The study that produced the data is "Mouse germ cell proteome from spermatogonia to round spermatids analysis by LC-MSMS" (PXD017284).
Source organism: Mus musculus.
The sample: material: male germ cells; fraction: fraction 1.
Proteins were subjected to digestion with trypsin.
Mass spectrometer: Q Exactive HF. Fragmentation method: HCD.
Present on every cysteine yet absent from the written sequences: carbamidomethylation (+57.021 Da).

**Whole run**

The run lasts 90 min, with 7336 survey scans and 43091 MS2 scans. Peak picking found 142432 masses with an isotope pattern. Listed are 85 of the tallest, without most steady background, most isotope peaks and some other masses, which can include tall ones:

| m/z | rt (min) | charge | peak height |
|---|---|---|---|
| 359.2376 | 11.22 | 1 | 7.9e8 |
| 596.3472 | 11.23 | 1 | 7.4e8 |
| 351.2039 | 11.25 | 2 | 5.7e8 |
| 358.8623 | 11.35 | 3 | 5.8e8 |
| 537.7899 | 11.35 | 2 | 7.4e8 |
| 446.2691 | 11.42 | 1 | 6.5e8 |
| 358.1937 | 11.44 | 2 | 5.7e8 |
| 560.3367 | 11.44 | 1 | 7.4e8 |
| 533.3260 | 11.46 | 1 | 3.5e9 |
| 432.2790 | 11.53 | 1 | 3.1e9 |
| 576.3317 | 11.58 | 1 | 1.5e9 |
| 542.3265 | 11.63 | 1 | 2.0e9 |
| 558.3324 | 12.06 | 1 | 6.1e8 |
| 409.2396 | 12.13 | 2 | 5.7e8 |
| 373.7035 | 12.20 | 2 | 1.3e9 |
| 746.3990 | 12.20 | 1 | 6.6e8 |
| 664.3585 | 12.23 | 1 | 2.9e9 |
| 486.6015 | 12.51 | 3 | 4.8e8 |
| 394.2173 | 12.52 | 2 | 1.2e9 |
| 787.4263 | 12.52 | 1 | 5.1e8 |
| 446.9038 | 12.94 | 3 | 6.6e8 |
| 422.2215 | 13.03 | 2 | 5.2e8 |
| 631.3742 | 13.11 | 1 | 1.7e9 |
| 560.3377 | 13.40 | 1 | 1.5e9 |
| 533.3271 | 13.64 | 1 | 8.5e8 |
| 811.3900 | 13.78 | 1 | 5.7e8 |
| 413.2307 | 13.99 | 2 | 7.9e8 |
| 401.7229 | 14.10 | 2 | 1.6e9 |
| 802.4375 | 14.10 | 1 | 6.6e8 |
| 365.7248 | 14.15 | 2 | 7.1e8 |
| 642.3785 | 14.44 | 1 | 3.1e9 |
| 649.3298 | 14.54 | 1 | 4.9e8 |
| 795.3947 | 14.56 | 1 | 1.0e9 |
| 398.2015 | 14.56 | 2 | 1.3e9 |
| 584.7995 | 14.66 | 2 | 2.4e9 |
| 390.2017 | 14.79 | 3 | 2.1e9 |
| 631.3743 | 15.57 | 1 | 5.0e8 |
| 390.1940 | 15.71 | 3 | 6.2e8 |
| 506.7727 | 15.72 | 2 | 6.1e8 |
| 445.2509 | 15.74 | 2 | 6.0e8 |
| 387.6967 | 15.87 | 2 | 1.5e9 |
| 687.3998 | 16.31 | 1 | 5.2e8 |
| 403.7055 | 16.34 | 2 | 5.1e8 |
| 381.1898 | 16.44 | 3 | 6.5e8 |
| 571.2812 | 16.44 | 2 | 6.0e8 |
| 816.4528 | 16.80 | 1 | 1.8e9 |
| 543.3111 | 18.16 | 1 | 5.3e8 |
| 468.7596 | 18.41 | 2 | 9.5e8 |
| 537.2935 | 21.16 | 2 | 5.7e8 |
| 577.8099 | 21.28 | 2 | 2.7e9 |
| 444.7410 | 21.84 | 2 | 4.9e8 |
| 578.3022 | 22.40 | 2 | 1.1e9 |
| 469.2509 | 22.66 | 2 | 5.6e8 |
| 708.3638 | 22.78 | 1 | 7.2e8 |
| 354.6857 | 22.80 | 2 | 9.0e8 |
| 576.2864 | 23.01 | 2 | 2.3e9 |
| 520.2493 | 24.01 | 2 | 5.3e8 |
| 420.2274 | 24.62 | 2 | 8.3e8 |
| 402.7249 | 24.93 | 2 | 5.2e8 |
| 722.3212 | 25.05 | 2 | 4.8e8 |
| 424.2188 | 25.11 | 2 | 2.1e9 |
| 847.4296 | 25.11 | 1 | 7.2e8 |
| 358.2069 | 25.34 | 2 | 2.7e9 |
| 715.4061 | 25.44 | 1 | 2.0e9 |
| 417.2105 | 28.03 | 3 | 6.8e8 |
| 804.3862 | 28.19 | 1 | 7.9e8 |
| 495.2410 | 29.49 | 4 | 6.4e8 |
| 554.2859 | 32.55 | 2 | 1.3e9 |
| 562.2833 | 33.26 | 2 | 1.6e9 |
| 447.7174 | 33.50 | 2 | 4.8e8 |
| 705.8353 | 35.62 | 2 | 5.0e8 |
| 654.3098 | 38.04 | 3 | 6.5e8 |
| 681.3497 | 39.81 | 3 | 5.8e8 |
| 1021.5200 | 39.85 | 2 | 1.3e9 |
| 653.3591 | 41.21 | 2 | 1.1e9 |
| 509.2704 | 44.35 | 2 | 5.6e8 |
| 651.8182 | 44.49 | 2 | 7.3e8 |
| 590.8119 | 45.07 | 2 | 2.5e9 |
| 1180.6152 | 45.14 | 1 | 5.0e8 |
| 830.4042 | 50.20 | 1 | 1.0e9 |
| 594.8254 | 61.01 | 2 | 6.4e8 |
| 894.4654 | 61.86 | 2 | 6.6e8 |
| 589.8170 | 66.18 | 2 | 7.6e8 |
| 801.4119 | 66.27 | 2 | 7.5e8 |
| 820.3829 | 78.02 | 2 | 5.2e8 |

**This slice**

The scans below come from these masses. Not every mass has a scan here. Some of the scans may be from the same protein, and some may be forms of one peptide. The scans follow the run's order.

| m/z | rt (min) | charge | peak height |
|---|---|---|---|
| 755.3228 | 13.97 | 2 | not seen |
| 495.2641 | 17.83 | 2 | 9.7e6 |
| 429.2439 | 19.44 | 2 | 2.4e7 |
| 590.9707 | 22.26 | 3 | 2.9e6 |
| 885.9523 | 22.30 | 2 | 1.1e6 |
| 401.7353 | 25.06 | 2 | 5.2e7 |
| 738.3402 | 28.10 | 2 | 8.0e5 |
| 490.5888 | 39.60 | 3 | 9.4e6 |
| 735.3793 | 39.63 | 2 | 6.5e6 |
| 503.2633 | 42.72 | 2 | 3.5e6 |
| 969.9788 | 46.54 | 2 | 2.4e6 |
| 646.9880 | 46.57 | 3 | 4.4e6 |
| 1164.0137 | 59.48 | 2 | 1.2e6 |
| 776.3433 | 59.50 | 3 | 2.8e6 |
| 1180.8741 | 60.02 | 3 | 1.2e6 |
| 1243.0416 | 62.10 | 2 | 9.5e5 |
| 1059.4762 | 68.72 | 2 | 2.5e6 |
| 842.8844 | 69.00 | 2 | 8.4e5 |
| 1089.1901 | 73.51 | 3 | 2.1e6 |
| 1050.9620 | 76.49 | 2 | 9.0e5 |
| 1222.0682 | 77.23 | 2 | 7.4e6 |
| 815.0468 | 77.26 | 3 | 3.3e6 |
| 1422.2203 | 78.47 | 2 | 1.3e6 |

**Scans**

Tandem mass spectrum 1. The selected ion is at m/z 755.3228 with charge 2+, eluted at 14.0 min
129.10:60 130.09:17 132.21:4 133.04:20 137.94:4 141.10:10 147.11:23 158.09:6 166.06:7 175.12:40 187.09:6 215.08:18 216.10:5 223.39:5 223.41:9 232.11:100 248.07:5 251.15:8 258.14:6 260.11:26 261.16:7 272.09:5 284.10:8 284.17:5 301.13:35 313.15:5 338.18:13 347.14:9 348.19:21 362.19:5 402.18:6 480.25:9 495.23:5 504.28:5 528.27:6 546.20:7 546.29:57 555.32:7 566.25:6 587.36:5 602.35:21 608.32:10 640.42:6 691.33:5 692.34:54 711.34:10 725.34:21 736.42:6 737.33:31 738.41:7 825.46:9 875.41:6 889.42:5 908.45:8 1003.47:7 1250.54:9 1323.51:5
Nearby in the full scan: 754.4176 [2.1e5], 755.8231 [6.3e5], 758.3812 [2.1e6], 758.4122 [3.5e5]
Top hit: CVSCQNTNPTSNK - very high
Peak labels:
  147.11 y1
  261.16 y2
  348.19 y3
  546.29 y5
  875.41 y8
  1003.47 y9
  1250.54 y11
  260.11 b2
  347.14 b3
  129.10 y1-H2O
  130.09 y1-NH3
  528.27 y5-H2O
  133.04 a1
  232.11 a2

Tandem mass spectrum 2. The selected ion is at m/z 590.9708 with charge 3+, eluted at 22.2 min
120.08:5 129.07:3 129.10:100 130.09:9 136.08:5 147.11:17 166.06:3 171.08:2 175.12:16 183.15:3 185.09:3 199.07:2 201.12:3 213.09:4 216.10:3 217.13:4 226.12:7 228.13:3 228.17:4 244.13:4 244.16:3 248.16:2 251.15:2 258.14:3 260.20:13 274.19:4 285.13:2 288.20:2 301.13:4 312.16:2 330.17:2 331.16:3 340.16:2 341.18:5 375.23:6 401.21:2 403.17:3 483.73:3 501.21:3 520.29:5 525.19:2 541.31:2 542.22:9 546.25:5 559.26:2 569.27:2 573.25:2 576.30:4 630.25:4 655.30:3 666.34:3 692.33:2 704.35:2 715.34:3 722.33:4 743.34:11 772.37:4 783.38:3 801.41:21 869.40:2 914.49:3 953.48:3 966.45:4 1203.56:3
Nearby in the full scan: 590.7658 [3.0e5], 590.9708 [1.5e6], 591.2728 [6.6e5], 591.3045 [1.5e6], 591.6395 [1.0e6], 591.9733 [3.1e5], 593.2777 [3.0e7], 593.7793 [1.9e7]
Top hit: VKPDKCELPQNSDIK - very high
Peak labels:
  147.11 y1
  260.20 y2
  576.30 y5
  704.35 y6
  801.41 y7
  401.21 y7^2
  914.49 y8
  1203.56 y10
  666.34 y11^2
  772.37 y13^2
  228.17 b2
  129.10 y1-H2O
  130.09 y1-NH3
  340.16 int(PQN)
  341.18 int(KPD)
  403.17 int(CEL)
  501.21 int(PDKC)
  542.22 int(PQNSD)
  630.25 int(PDKCE)
  655.30 int(PQNSDI)
  743.34 int(PDKCEL)

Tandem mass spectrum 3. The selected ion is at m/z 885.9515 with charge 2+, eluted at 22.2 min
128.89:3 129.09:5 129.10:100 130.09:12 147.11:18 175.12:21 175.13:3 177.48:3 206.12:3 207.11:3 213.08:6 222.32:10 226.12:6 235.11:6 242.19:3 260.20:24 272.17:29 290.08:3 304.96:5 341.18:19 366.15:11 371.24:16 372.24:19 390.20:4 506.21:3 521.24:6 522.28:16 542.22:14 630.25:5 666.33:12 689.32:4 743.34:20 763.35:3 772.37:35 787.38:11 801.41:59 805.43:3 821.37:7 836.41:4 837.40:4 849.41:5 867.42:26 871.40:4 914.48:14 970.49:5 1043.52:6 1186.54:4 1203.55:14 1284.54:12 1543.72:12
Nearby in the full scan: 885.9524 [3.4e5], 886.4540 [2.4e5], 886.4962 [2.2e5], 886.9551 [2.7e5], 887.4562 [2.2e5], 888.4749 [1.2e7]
Same neutral mass as scan 2, in a different charge state and at about the same time. Shared peaks include that scan's y1, y2, y7, y8, y10, y11^2 and y13^2.
Top hit: VKPDKCELPQNSDIK - very high
Peak labels:
  147.11 y1
  260.20 y2
  801.41 y7
  914.48 y8
  1043.52 y9
  1203.55 y10
  666.33 y11^2
  1543.72 y13
  772.37 y13^2
  836.41 y14^2
  970.49 b8
  129.10 y1-H2O
  130.09 y1-NH3
  1186.54 y10-NH3
  763.35 y13-H2O^2
  341.18 int(KPD)
  542.22 int(PQNSD)
  630.25 int(PDKCE)
  743.34 int(PDKCEL)

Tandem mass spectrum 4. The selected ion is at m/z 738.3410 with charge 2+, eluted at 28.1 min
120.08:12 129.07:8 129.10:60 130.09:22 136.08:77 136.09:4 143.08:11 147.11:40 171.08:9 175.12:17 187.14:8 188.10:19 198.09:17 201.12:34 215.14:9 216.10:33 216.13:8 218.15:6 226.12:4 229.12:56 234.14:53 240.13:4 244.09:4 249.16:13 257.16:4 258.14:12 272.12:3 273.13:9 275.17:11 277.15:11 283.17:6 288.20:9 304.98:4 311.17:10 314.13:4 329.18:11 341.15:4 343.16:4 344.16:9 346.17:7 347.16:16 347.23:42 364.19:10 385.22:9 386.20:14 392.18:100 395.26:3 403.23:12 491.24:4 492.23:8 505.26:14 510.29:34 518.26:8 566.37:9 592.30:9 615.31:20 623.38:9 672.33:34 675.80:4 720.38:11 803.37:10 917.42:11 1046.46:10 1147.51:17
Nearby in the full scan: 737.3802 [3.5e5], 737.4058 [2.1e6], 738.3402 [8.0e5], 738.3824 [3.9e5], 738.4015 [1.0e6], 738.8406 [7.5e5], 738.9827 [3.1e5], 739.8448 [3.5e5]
Top hit: NTLTENMGPN(+0.98)QQK - very high
Peak labels:
  147.11 y1
  275.17 y2
  403.23 y3
  518.26 y4
  615.31 y5
  672.33 y6
  803.37 y7
  917.42 y8
  1046.46 y9
  1147.51 y10
  216.10 b2
  329.18 b3
  129.10 y1-H2O
  130.09 y1-NH3
  257.16 y2-H2O
  258.14 y2-NH3
  385.22 y3-H2O
  386.20 y3-NH3
  198.09 b2-H2O
  311.17 b3-H2O
  188.10 a2
  341.15 int(PN(+0.98)Q)

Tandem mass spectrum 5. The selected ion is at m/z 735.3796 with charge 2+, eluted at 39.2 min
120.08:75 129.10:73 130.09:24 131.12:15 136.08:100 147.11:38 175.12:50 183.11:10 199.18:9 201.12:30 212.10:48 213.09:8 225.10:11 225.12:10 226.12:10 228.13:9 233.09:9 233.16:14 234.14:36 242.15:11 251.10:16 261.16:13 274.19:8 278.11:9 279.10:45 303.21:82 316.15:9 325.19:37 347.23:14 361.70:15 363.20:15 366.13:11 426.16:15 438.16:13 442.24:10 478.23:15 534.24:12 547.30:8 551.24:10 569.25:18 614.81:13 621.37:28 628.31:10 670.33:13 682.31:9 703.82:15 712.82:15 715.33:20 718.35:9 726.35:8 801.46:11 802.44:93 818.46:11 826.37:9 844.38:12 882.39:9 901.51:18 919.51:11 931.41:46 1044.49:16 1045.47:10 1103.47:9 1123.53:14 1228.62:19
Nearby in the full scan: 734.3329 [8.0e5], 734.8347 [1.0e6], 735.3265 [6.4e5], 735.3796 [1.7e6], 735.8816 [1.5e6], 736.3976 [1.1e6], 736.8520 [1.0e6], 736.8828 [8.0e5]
Top hit: LQN(+0.98)GHTSLAAELSK - high
Peak labels:
  147.11 y1
  234.14 y2
  347.23 y3
  547.30 y5
  818.46 y8
  919.51 y9
  1228.62 y12
  614.81 y12^2
  242.15 b2
  1123.53 b11
  129.10 y1-H2O
  130.09 y1-NH3
  901.51 y9-H2O
  670.33 y13-NH3^2
  225.12 b2-NH3

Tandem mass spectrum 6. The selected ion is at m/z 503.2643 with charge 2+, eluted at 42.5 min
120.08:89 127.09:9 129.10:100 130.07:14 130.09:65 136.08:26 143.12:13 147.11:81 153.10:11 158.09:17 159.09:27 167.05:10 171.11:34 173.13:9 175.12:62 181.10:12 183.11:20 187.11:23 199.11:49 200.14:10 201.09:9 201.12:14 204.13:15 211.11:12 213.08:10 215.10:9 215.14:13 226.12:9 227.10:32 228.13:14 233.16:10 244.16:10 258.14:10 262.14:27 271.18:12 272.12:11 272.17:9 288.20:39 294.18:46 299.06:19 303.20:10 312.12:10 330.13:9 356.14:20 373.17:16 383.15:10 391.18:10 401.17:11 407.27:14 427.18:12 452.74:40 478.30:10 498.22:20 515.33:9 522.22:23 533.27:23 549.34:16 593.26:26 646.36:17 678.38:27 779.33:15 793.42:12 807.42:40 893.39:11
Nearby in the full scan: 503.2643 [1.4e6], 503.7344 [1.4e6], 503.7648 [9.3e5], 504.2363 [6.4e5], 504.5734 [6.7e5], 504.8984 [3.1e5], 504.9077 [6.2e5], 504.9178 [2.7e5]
Top hit: TPEEAALFK - very high
Peak labels:
  147.11 y1
  294.18 y2
  407.27 y3
  478.30 y4
  549.34 y5
  678.38 y6
  807.42 y7
  452.74 y8^2
  199.11 b2
  129.10 y1-H2O
  130.09 y1-NH3
  181.10 b2-H2O
  171.11 a2
  272.12 int(EAA)
  312.12 int(EEA-H2O)
  330.13 int(EEA)
  356.14 int(PEE)
  401.17 int(EEAA)
  427.18 int(PEEA)
  498.22 int(PEEAA)
  120.08 immonium F

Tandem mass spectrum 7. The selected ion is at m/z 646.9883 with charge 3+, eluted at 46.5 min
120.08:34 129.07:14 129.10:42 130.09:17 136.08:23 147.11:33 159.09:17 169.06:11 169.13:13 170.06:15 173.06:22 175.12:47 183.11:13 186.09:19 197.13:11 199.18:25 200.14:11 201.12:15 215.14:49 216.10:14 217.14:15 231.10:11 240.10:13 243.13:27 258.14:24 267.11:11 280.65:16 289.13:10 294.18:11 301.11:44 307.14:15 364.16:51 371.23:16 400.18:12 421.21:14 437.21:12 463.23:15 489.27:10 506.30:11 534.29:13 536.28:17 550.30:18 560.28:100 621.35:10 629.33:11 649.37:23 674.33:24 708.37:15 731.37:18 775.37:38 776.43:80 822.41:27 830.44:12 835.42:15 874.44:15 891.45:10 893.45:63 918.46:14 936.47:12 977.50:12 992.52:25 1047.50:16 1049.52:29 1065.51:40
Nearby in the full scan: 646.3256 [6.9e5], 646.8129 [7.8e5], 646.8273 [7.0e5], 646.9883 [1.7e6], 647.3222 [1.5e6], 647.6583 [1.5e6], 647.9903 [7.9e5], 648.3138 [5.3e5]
Top hit: VGIEHIGETEVTNPVGCK - very high
Peak labels:
  147.11 y1
  307.14 y2
  364.16 y3
  463.23 y4
  560.28 y5
  280.65 y5^2
  674.33 y6
  775.37 y7
  874.44 y8
  536.28 b5
  649.37 b6
  835.42 b8
  936.47 b9
  1065.51 b10
  130.09 y1-NH3
  289.13 y2-H2O
  918.46 b9-H2O
  1047.50 b10-H2O
  129.10 a2
  437.21 int(GIEH)

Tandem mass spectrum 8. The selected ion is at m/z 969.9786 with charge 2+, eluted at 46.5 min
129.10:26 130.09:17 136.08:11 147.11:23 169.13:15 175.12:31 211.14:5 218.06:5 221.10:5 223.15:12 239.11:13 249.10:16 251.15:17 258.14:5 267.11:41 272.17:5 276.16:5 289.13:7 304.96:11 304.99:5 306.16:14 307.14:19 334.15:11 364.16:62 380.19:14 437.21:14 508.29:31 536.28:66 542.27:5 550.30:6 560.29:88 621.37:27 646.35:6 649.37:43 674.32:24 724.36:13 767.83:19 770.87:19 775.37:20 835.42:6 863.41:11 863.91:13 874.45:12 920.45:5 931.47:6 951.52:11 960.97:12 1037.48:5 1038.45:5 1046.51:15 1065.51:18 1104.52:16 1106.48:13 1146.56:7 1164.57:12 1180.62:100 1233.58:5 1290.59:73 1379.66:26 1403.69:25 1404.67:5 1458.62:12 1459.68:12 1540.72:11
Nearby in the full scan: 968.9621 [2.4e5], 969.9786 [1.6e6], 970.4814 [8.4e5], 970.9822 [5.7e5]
The same neutral mass as scan 7, in a different charge state and at about the same time. Shared peaks include that scan's b10, y1, y2, y3, y5, y6, y7 and y8.
Top hit: VGIEHIGETEVTNPVGCK - very high
Peak labels:
  147.11 y1
  307.14 y2
  364.16 y3
  560.29 y5
  674.32 y6
  775.37 y7
  874.45 y8
  1104.52 y10
  1233.58 y11
  1290.59 y12
  1403.69 y13
  1540.72 y14
  770.87 y14^2
  920.45 y17^2
  536.28 b5
  649.37 b6
  835.42 b8
  1065.51 b10
  1164.57 b11
  1379.66 b13
  130.09 y1-NH3
  289.13 y2-H2O
  1146.56 b11-H2O
  1459.68 b14-NH3
  129.10 a2
  508.29 a5
  621.37 a6
  960.97 parent-H2O^2
  218.06 int(GC)
  223.15 int(HI-CO)
  239.11 int(EH-CO)
  249.10 int(EH-H2O)
  251.15 int(HI)
  267.11 int(EH)
  380.19 int(IEH)

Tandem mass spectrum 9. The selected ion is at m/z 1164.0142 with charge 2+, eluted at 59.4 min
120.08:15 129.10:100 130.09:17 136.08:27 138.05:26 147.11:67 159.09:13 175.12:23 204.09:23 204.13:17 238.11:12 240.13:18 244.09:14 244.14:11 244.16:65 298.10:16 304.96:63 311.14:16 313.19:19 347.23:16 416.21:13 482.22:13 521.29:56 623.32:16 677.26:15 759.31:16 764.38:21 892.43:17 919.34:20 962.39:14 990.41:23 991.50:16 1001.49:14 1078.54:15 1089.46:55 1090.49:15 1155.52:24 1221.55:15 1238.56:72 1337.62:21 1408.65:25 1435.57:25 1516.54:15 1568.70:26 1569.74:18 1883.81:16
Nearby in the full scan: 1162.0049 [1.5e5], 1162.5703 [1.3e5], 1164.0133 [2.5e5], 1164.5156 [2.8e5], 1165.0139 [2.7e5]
Top hit: KEGEWECAVCSVQNESSSLK - very high
Peak labels:
  147.11 y1
  347.23 y3
  521.29 y5
  764.38 y7
  892.43 y8
  991.50 y9
  1078.54 y10
  1238.56 y11
  1337.62 y12
  1408.65 y13
  1568.70 y14
  1883.81 y16
  759.31 b6
  919.34 b7
  990.41 b8
  1089.46 b9
  1435.57 b12
  129.10 y1-H2O
  130.09 y1-NH3
  1221.55 y11-NH3
  240.13 b2-H2O
  962.39 a8
  1155.52 parent-NH3^2
  244.09 int(NE)
  159.09 immonium W

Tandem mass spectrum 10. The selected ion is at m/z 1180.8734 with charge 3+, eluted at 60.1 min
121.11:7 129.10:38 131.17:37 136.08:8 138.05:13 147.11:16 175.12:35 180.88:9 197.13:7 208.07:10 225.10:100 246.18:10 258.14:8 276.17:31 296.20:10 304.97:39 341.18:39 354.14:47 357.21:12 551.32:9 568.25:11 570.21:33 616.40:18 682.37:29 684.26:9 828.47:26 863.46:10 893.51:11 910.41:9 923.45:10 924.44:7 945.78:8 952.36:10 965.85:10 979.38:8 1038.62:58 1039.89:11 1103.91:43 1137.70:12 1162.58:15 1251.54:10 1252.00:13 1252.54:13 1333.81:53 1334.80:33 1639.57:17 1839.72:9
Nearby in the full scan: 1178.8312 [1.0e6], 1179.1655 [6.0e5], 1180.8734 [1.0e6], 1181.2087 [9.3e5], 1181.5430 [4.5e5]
Top hit: SHETDGGSAHGDEEDDGPHFEPVVPLPDKIEVK via the M+1 peak - high
Peak labels:
  147.11 y1
  246.18 y2
  616.40 y5
  828.47 y7
  1038.62 y9
  1137.70 y10
  1333.81 y12
  225.10 b2
  354.14 b3
  570.21 b5
  684.26 b7
  979.38 b10
  1639.57 b16
  965.85 b19^2
  1103.91 b21^2
  129.10 y1-H2O
  357.21 y3-H2O
  197.13 int(PV)
  296.20 int(PVV)
  341.18 int(PDK)
  551.32 int(PLPDK)
  682.37 int(PDKIEV)

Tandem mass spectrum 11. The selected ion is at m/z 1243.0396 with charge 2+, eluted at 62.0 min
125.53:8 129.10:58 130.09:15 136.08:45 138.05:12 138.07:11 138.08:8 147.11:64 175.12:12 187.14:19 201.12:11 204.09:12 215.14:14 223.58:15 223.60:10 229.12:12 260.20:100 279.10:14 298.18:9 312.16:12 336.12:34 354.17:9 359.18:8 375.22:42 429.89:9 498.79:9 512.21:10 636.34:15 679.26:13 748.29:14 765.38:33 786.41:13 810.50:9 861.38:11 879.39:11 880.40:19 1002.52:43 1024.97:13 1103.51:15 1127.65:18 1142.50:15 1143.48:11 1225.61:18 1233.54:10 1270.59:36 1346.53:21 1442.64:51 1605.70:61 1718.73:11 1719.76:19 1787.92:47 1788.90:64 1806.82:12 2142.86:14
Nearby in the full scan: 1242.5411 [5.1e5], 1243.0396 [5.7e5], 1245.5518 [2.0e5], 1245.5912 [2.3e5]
Top hit: YN(+0.98)GTGGQSIYGDKFDDENFDLK via the M+1 peak - high
Peak labels:
  147.11 y1
  260.20 y2
  375.22 y3
  636.34 y5
  765.38 y6
  880.40 y7
  1142.50 y9
  1270.59 y10
  1442.64 y12
  1605.70 y13
  1103.51 y20^2
  279.10 b2
  336.12 b3
  679.26 b7
  879.39 b9
  129.10 y1-H2O
  130.09 y1-NH3
  748.29 b8-H2O
  861.38 b9-H2O
  1233.54 parent-H2O^2
  201.12 int(SI)
  229.12 int(DL)
  136.08 immonium Y

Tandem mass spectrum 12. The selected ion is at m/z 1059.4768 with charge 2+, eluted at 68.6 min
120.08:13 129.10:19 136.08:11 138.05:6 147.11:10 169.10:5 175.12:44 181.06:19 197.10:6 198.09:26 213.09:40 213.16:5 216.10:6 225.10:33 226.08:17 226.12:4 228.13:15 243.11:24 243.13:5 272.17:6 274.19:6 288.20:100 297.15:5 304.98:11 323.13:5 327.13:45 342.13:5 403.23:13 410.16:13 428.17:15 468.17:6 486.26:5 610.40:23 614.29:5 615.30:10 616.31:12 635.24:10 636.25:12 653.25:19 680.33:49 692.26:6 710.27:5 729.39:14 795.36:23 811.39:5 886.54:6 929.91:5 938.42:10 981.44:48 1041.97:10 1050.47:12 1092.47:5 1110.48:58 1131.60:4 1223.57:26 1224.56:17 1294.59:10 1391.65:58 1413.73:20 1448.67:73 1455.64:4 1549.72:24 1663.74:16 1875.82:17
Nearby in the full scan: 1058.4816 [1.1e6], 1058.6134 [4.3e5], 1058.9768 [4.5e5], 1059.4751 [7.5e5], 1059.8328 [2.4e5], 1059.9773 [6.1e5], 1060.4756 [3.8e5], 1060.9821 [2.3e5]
Top hit: QNPDNTGPALEWDNYDLR - very high
Peak labels:
  175.12 y1
  288.20 y2
  403.23 y3
  680.33 y5
  795.36 y6
  981.44 y7
  1110.48 y8
  1223.57 y9
  1294.59 y10
  1391.65 y11
  1448.67 y12
  1549.72 y13
  938.42 y16^2
  243.11 b2
  1092.47 y8-H2O
  929.91 y16-NH3^2
  225.10 b2-H2O
  226.08 b2-NH3
  323.13 b3-NH3
  653.25 b6-NH3
  710.27 b7-NH3
  1050.47 parent-H2O^2
  169.10 int(PA)
  198.09 int(NT-H2O)
  213.09 int(PD)
  216.10 int(NT)
  226.12 int(GPA)
  243.13 int(LE)
  327.13 int(NPD)
  428.17 int(PDNT)
  136.08 immonium Y

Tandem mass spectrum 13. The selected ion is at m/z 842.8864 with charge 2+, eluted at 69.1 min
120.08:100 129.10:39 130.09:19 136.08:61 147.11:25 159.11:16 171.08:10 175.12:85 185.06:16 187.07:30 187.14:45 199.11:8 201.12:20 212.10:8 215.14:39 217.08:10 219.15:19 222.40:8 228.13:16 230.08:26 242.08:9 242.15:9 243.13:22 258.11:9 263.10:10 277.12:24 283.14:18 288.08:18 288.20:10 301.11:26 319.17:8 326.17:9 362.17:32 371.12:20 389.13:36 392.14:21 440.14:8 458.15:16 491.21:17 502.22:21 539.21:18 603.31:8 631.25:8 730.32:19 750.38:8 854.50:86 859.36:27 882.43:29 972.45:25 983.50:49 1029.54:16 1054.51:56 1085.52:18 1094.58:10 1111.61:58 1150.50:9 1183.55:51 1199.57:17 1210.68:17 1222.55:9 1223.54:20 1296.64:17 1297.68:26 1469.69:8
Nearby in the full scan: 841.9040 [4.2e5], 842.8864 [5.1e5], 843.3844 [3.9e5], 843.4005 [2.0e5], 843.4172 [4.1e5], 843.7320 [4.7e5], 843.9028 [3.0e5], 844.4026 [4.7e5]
Top hit: (+43.01)-GEAGQNLLETMAHDR - moderate
Peak labels:
  175.12 y1
  730.32 y6
  859.36 y7
  972.45 y8
  1085.52 y9
  1199.57 y10
  230.08 b2
  301.11 b3

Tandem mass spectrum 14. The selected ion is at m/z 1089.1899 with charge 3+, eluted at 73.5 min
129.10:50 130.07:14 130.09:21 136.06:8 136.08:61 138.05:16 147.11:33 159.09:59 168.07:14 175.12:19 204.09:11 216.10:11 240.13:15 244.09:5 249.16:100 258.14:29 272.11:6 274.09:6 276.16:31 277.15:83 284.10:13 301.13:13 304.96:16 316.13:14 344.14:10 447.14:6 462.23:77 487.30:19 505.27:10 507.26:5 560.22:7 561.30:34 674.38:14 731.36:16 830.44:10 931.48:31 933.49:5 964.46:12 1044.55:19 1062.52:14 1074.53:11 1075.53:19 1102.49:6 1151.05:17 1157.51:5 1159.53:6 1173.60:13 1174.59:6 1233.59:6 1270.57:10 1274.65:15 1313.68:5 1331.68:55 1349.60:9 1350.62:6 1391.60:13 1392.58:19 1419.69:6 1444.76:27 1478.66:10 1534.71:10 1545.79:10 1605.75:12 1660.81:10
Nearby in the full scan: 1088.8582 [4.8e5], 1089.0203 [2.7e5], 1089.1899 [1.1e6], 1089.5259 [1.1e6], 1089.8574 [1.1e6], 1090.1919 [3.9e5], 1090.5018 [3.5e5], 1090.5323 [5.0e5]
Top hit: LYLDDSEKPLEENLADNDKECVIVWEK via the M+1 peak - very high
Peak labels:
  147.11 y1
  276.16 y2
  462.23 y3
  561.30 y4
  674.38 y5
  933.49 y7
  1062.52 y8
  1419.69 y11
  1534.71 y12
  1605.75 y13
  1151.05 y19^2
  277.15 b2
  505.27 b4
  964.46 b8
  1174.59 b10
  129.10 y1-H2O
  130.09 y1-NH3
  258.14 y2-H2O
  1173.60 y9-NH3
  249.16 a2
  244.09 int(EN)
  316.13 int(WE)
  344.14 int(LDD)
  447.14 int(DDSE)
  136.08 immonium Y
  159.09 immonium W

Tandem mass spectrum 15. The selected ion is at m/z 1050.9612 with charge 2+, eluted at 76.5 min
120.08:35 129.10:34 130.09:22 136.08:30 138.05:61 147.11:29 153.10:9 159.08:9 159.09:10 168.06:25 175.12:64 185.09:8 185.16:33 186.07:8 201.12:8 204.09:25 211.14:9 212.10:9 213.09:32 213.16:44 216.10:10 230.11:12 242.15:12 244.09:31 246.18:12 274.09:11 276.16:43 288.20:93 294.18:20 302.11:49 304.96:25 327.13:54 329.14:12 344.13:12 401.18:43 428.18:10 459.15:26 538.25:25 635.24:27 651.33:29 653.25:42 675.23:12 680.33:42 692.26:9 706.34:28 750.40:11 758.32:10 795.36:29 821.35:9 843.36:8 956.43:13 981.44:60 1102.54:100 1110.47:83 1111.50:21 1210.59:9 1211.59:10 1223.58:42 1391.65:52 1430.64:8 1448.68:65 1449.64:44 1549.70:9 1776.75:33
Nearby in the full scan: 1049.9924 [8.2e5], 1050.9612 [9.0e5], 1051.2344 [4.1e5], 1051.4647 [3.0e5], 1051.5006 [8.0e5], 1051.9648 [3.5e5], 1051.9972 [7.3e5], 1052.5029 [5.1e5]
Relative to scan 12, this peptide measures about 17.03 Da lighter. Recurring here: scan 12's y5, y6, y7, y8, y9, y11, y12 and y13.
Top hit: (-17.03)-QNPDNTGPALEWDNYDLR - very high
Peak labels:
  175.12 y1
  288.20 y2
  680.33 y5
  795.36 y6
  981.44 y7
  1110.47 y8
  1223.58 y9
  1391.65 y11
  1448.68 y12
  1549.70 y13
  653.25 b6
  635.24 b6-H2O
  692.26 b7-H2O
  327.13 int(NPD)
  428.18 int(PDNT)
  136.08 immonium Y
  159.09 immonium W

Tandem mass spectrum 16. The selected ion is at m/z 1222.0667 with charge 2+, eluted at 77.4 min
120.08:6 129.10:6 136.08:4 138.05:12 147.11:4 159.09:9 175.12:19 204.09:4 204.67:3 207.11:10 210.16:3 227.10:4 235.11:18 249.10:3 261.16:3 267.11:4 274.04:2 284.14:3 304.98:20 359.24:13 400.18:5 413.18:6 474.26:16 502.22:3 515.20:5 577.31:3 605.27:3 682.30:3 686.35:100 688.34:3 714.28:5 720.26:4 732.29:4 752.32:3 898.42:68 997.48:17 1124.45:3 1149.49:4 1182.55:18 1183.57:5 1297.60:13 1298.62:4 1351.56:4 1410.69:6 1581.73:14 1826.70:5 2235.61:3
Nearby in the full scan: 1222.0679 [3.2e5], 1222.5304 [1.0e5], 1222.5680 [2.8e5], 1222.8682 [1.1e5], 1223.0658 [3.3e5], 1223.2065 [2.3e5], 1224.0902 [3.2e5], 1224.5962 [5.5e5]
Top hit: SFLGNDDIGNLDGQVPDPDDLAR - high
Peak labels:
  175.12 y1
  359.24 y3
  474.26 y4
  686.35 y6
  898.42 y8
  997.48 y9
  1297.60 y12
  1410.69 y13
  1581.73 y15
  235.11 b2
  502.22 b5-NH3
  732.29 b7-NH3
  207.11 a2
  261.16 int(FL)
  400.18 int(LGND)
  120.08 immonium F

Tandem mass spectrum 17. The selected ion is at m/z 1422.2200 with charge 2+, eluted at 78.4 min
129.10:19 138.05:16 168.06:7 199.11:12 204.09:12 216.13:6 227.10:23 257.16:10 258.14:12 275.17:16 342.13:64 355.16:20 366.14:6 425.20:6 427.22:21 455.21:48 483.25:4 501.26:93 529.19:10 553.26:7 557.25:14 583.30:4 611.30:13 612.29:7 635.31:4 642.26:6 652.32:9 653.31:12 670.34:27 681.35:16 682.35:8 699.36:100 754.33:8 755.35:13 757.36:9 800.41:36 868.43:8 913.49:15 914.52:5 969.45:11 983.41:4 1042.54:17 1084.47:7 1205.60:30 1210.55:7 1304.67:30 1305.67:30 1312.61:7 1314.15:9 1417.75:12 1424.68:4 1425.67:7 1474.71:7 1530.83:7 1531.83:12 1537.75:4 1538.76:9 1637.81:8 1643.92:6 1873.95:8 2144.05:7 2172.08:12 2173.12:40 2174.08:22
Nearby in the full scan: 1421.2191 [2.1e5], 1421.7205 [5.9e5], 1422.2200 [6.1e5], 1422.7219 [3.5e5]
Top hit: SKPEDLPSDN(+0.98)DILIVYELTPTPEQK via the M+1 peak - high
Peak labels:
  275.17 y2
  501.26 y4
  699.36 y6
  800.41 y7
  913.49 y8
  1042.54 y9
  1205.60 y10
  1304.67 y11
  1417.75 y12
  1530.83 y13
  1643.92 y14
  1314.15 y23^2
  216.13 b2
  557.25 b5
  670.34 b6
  969.45 b9
  1084.47 b10
  1425.67 b13
  1538.76 b14
  1637.81 b15
  2144.05 b19
  129.10 y1-H2O
  257.16 y2-H2O
  258.14 y2-NH3
  483.25 y4-H2O
  681.35 y6-H2O
  199.11 b2-NH3
  425.20 b4-NH3
  652.32 b6-H2O
  653.31 b6-NH3
  227.10 int(PE)
  342.13 int(PED)
  355.16 int(PEQ)
  455.21 int(PEDL)
  553.26 int(PTPEQ)
  1305.67 y11 M+1
  1531.83 y13 M+1

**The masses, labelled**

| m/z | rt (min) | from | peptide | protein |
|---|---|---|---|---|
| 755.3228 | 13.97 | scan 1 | CVSCQNTNPTSNK | Ranbp2 |
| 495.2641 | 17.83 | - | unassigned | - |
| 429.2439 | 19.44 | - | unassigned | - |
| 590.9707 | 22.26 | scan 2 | VKPDKCELPQNSDIK | Ranbp2 |
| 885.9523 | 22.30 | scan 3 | VKPDKCELPQNSDIK | Ranbp2 |
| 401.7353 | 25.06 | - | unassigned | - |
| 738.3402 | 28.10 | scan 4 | NTLTENMGPN(+0.98)QQK | Ranbp2 |
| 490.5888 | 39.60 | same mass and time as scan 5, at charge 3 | LQN(+0.98)GHTSLAAELSK | Ranbp2 |
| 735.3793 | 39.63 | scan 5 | LQN(+0.98)GHTSLAAELSK | Ranbp2 |
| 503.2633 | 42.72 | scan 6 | TPEEAALFK | Ranbp2 |
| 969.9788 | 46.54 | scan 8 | VGIEHIGETEVTNPVGCK | Ranbp2 |
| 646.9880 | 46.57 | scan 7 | VGIEHIGETEVTNPVGCK | Ranbp2 |
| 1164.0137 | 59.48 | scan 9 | KEGEWECAVCSVQNESSSLK | Ranbp2 |
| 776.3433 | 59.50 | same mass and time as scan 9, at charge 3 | KEGEWECAVCSVQNESSSLK | Ranbp2 |
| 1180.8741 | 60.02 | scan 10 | SHETDGGSAHGDEEDDGPHFEPVVPLPDKIEVK via the M+1 peak | Ranbp2 |
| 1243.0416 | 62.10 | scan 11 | YN(+0.98)GTGGQSIYGDKFDDENFDLK via the M+1 peak | Ranbp2 |
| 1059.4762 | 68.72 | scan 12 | QNPDNTGPALEWDNYDLR | Ranbp2 |
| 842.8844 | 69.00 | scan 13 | (+43.01)-GEAGQNLLETMAHDR (uncertain) | Ranbp2, if the peptide is right |
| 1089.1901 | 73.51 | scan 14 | LYLDDSEKPLEENLADNDKECVIVWEK via the M+1 peak | Ranbp2 |
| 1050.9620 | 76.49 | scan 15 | (-17.03)-QNPDNTGPALEWDNYDLR | Ranbp2 |
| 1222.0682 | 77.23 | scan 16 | SFLGNDDIGNLDGQVPDPDDLAR | Ranbp2 |
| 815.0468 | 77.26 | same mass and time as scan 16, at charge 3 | SFLGNDDIGNLDGQVPDPDDLAR | Ranbp2 |
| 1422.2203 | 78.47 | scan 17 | SKPEDLPSDN(+0.98)DILIVYELTPTPEQK via the M+1 peak | Ranbp2 |

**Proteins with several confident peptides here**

- Scans 1, 2, 3, 4, 5, 6, 7, 8, 9, 10, 11, 12, 14, 15, 16 and 17: 13 peptides of E3 SUMO-protein ligase RanBP2 (Ranbp2, Q9ERU9). These scans cover residues 399-421, 1103-1115, 1147-1179, 1281-1289, 1366-1378, 1617-1636, 2050-2067, 2410-2424, 2458-2482, 2525-2551, 2610-2627, 2876-2889 and 2959-2980 of its 3053 residues. Scan 13 may belong here too.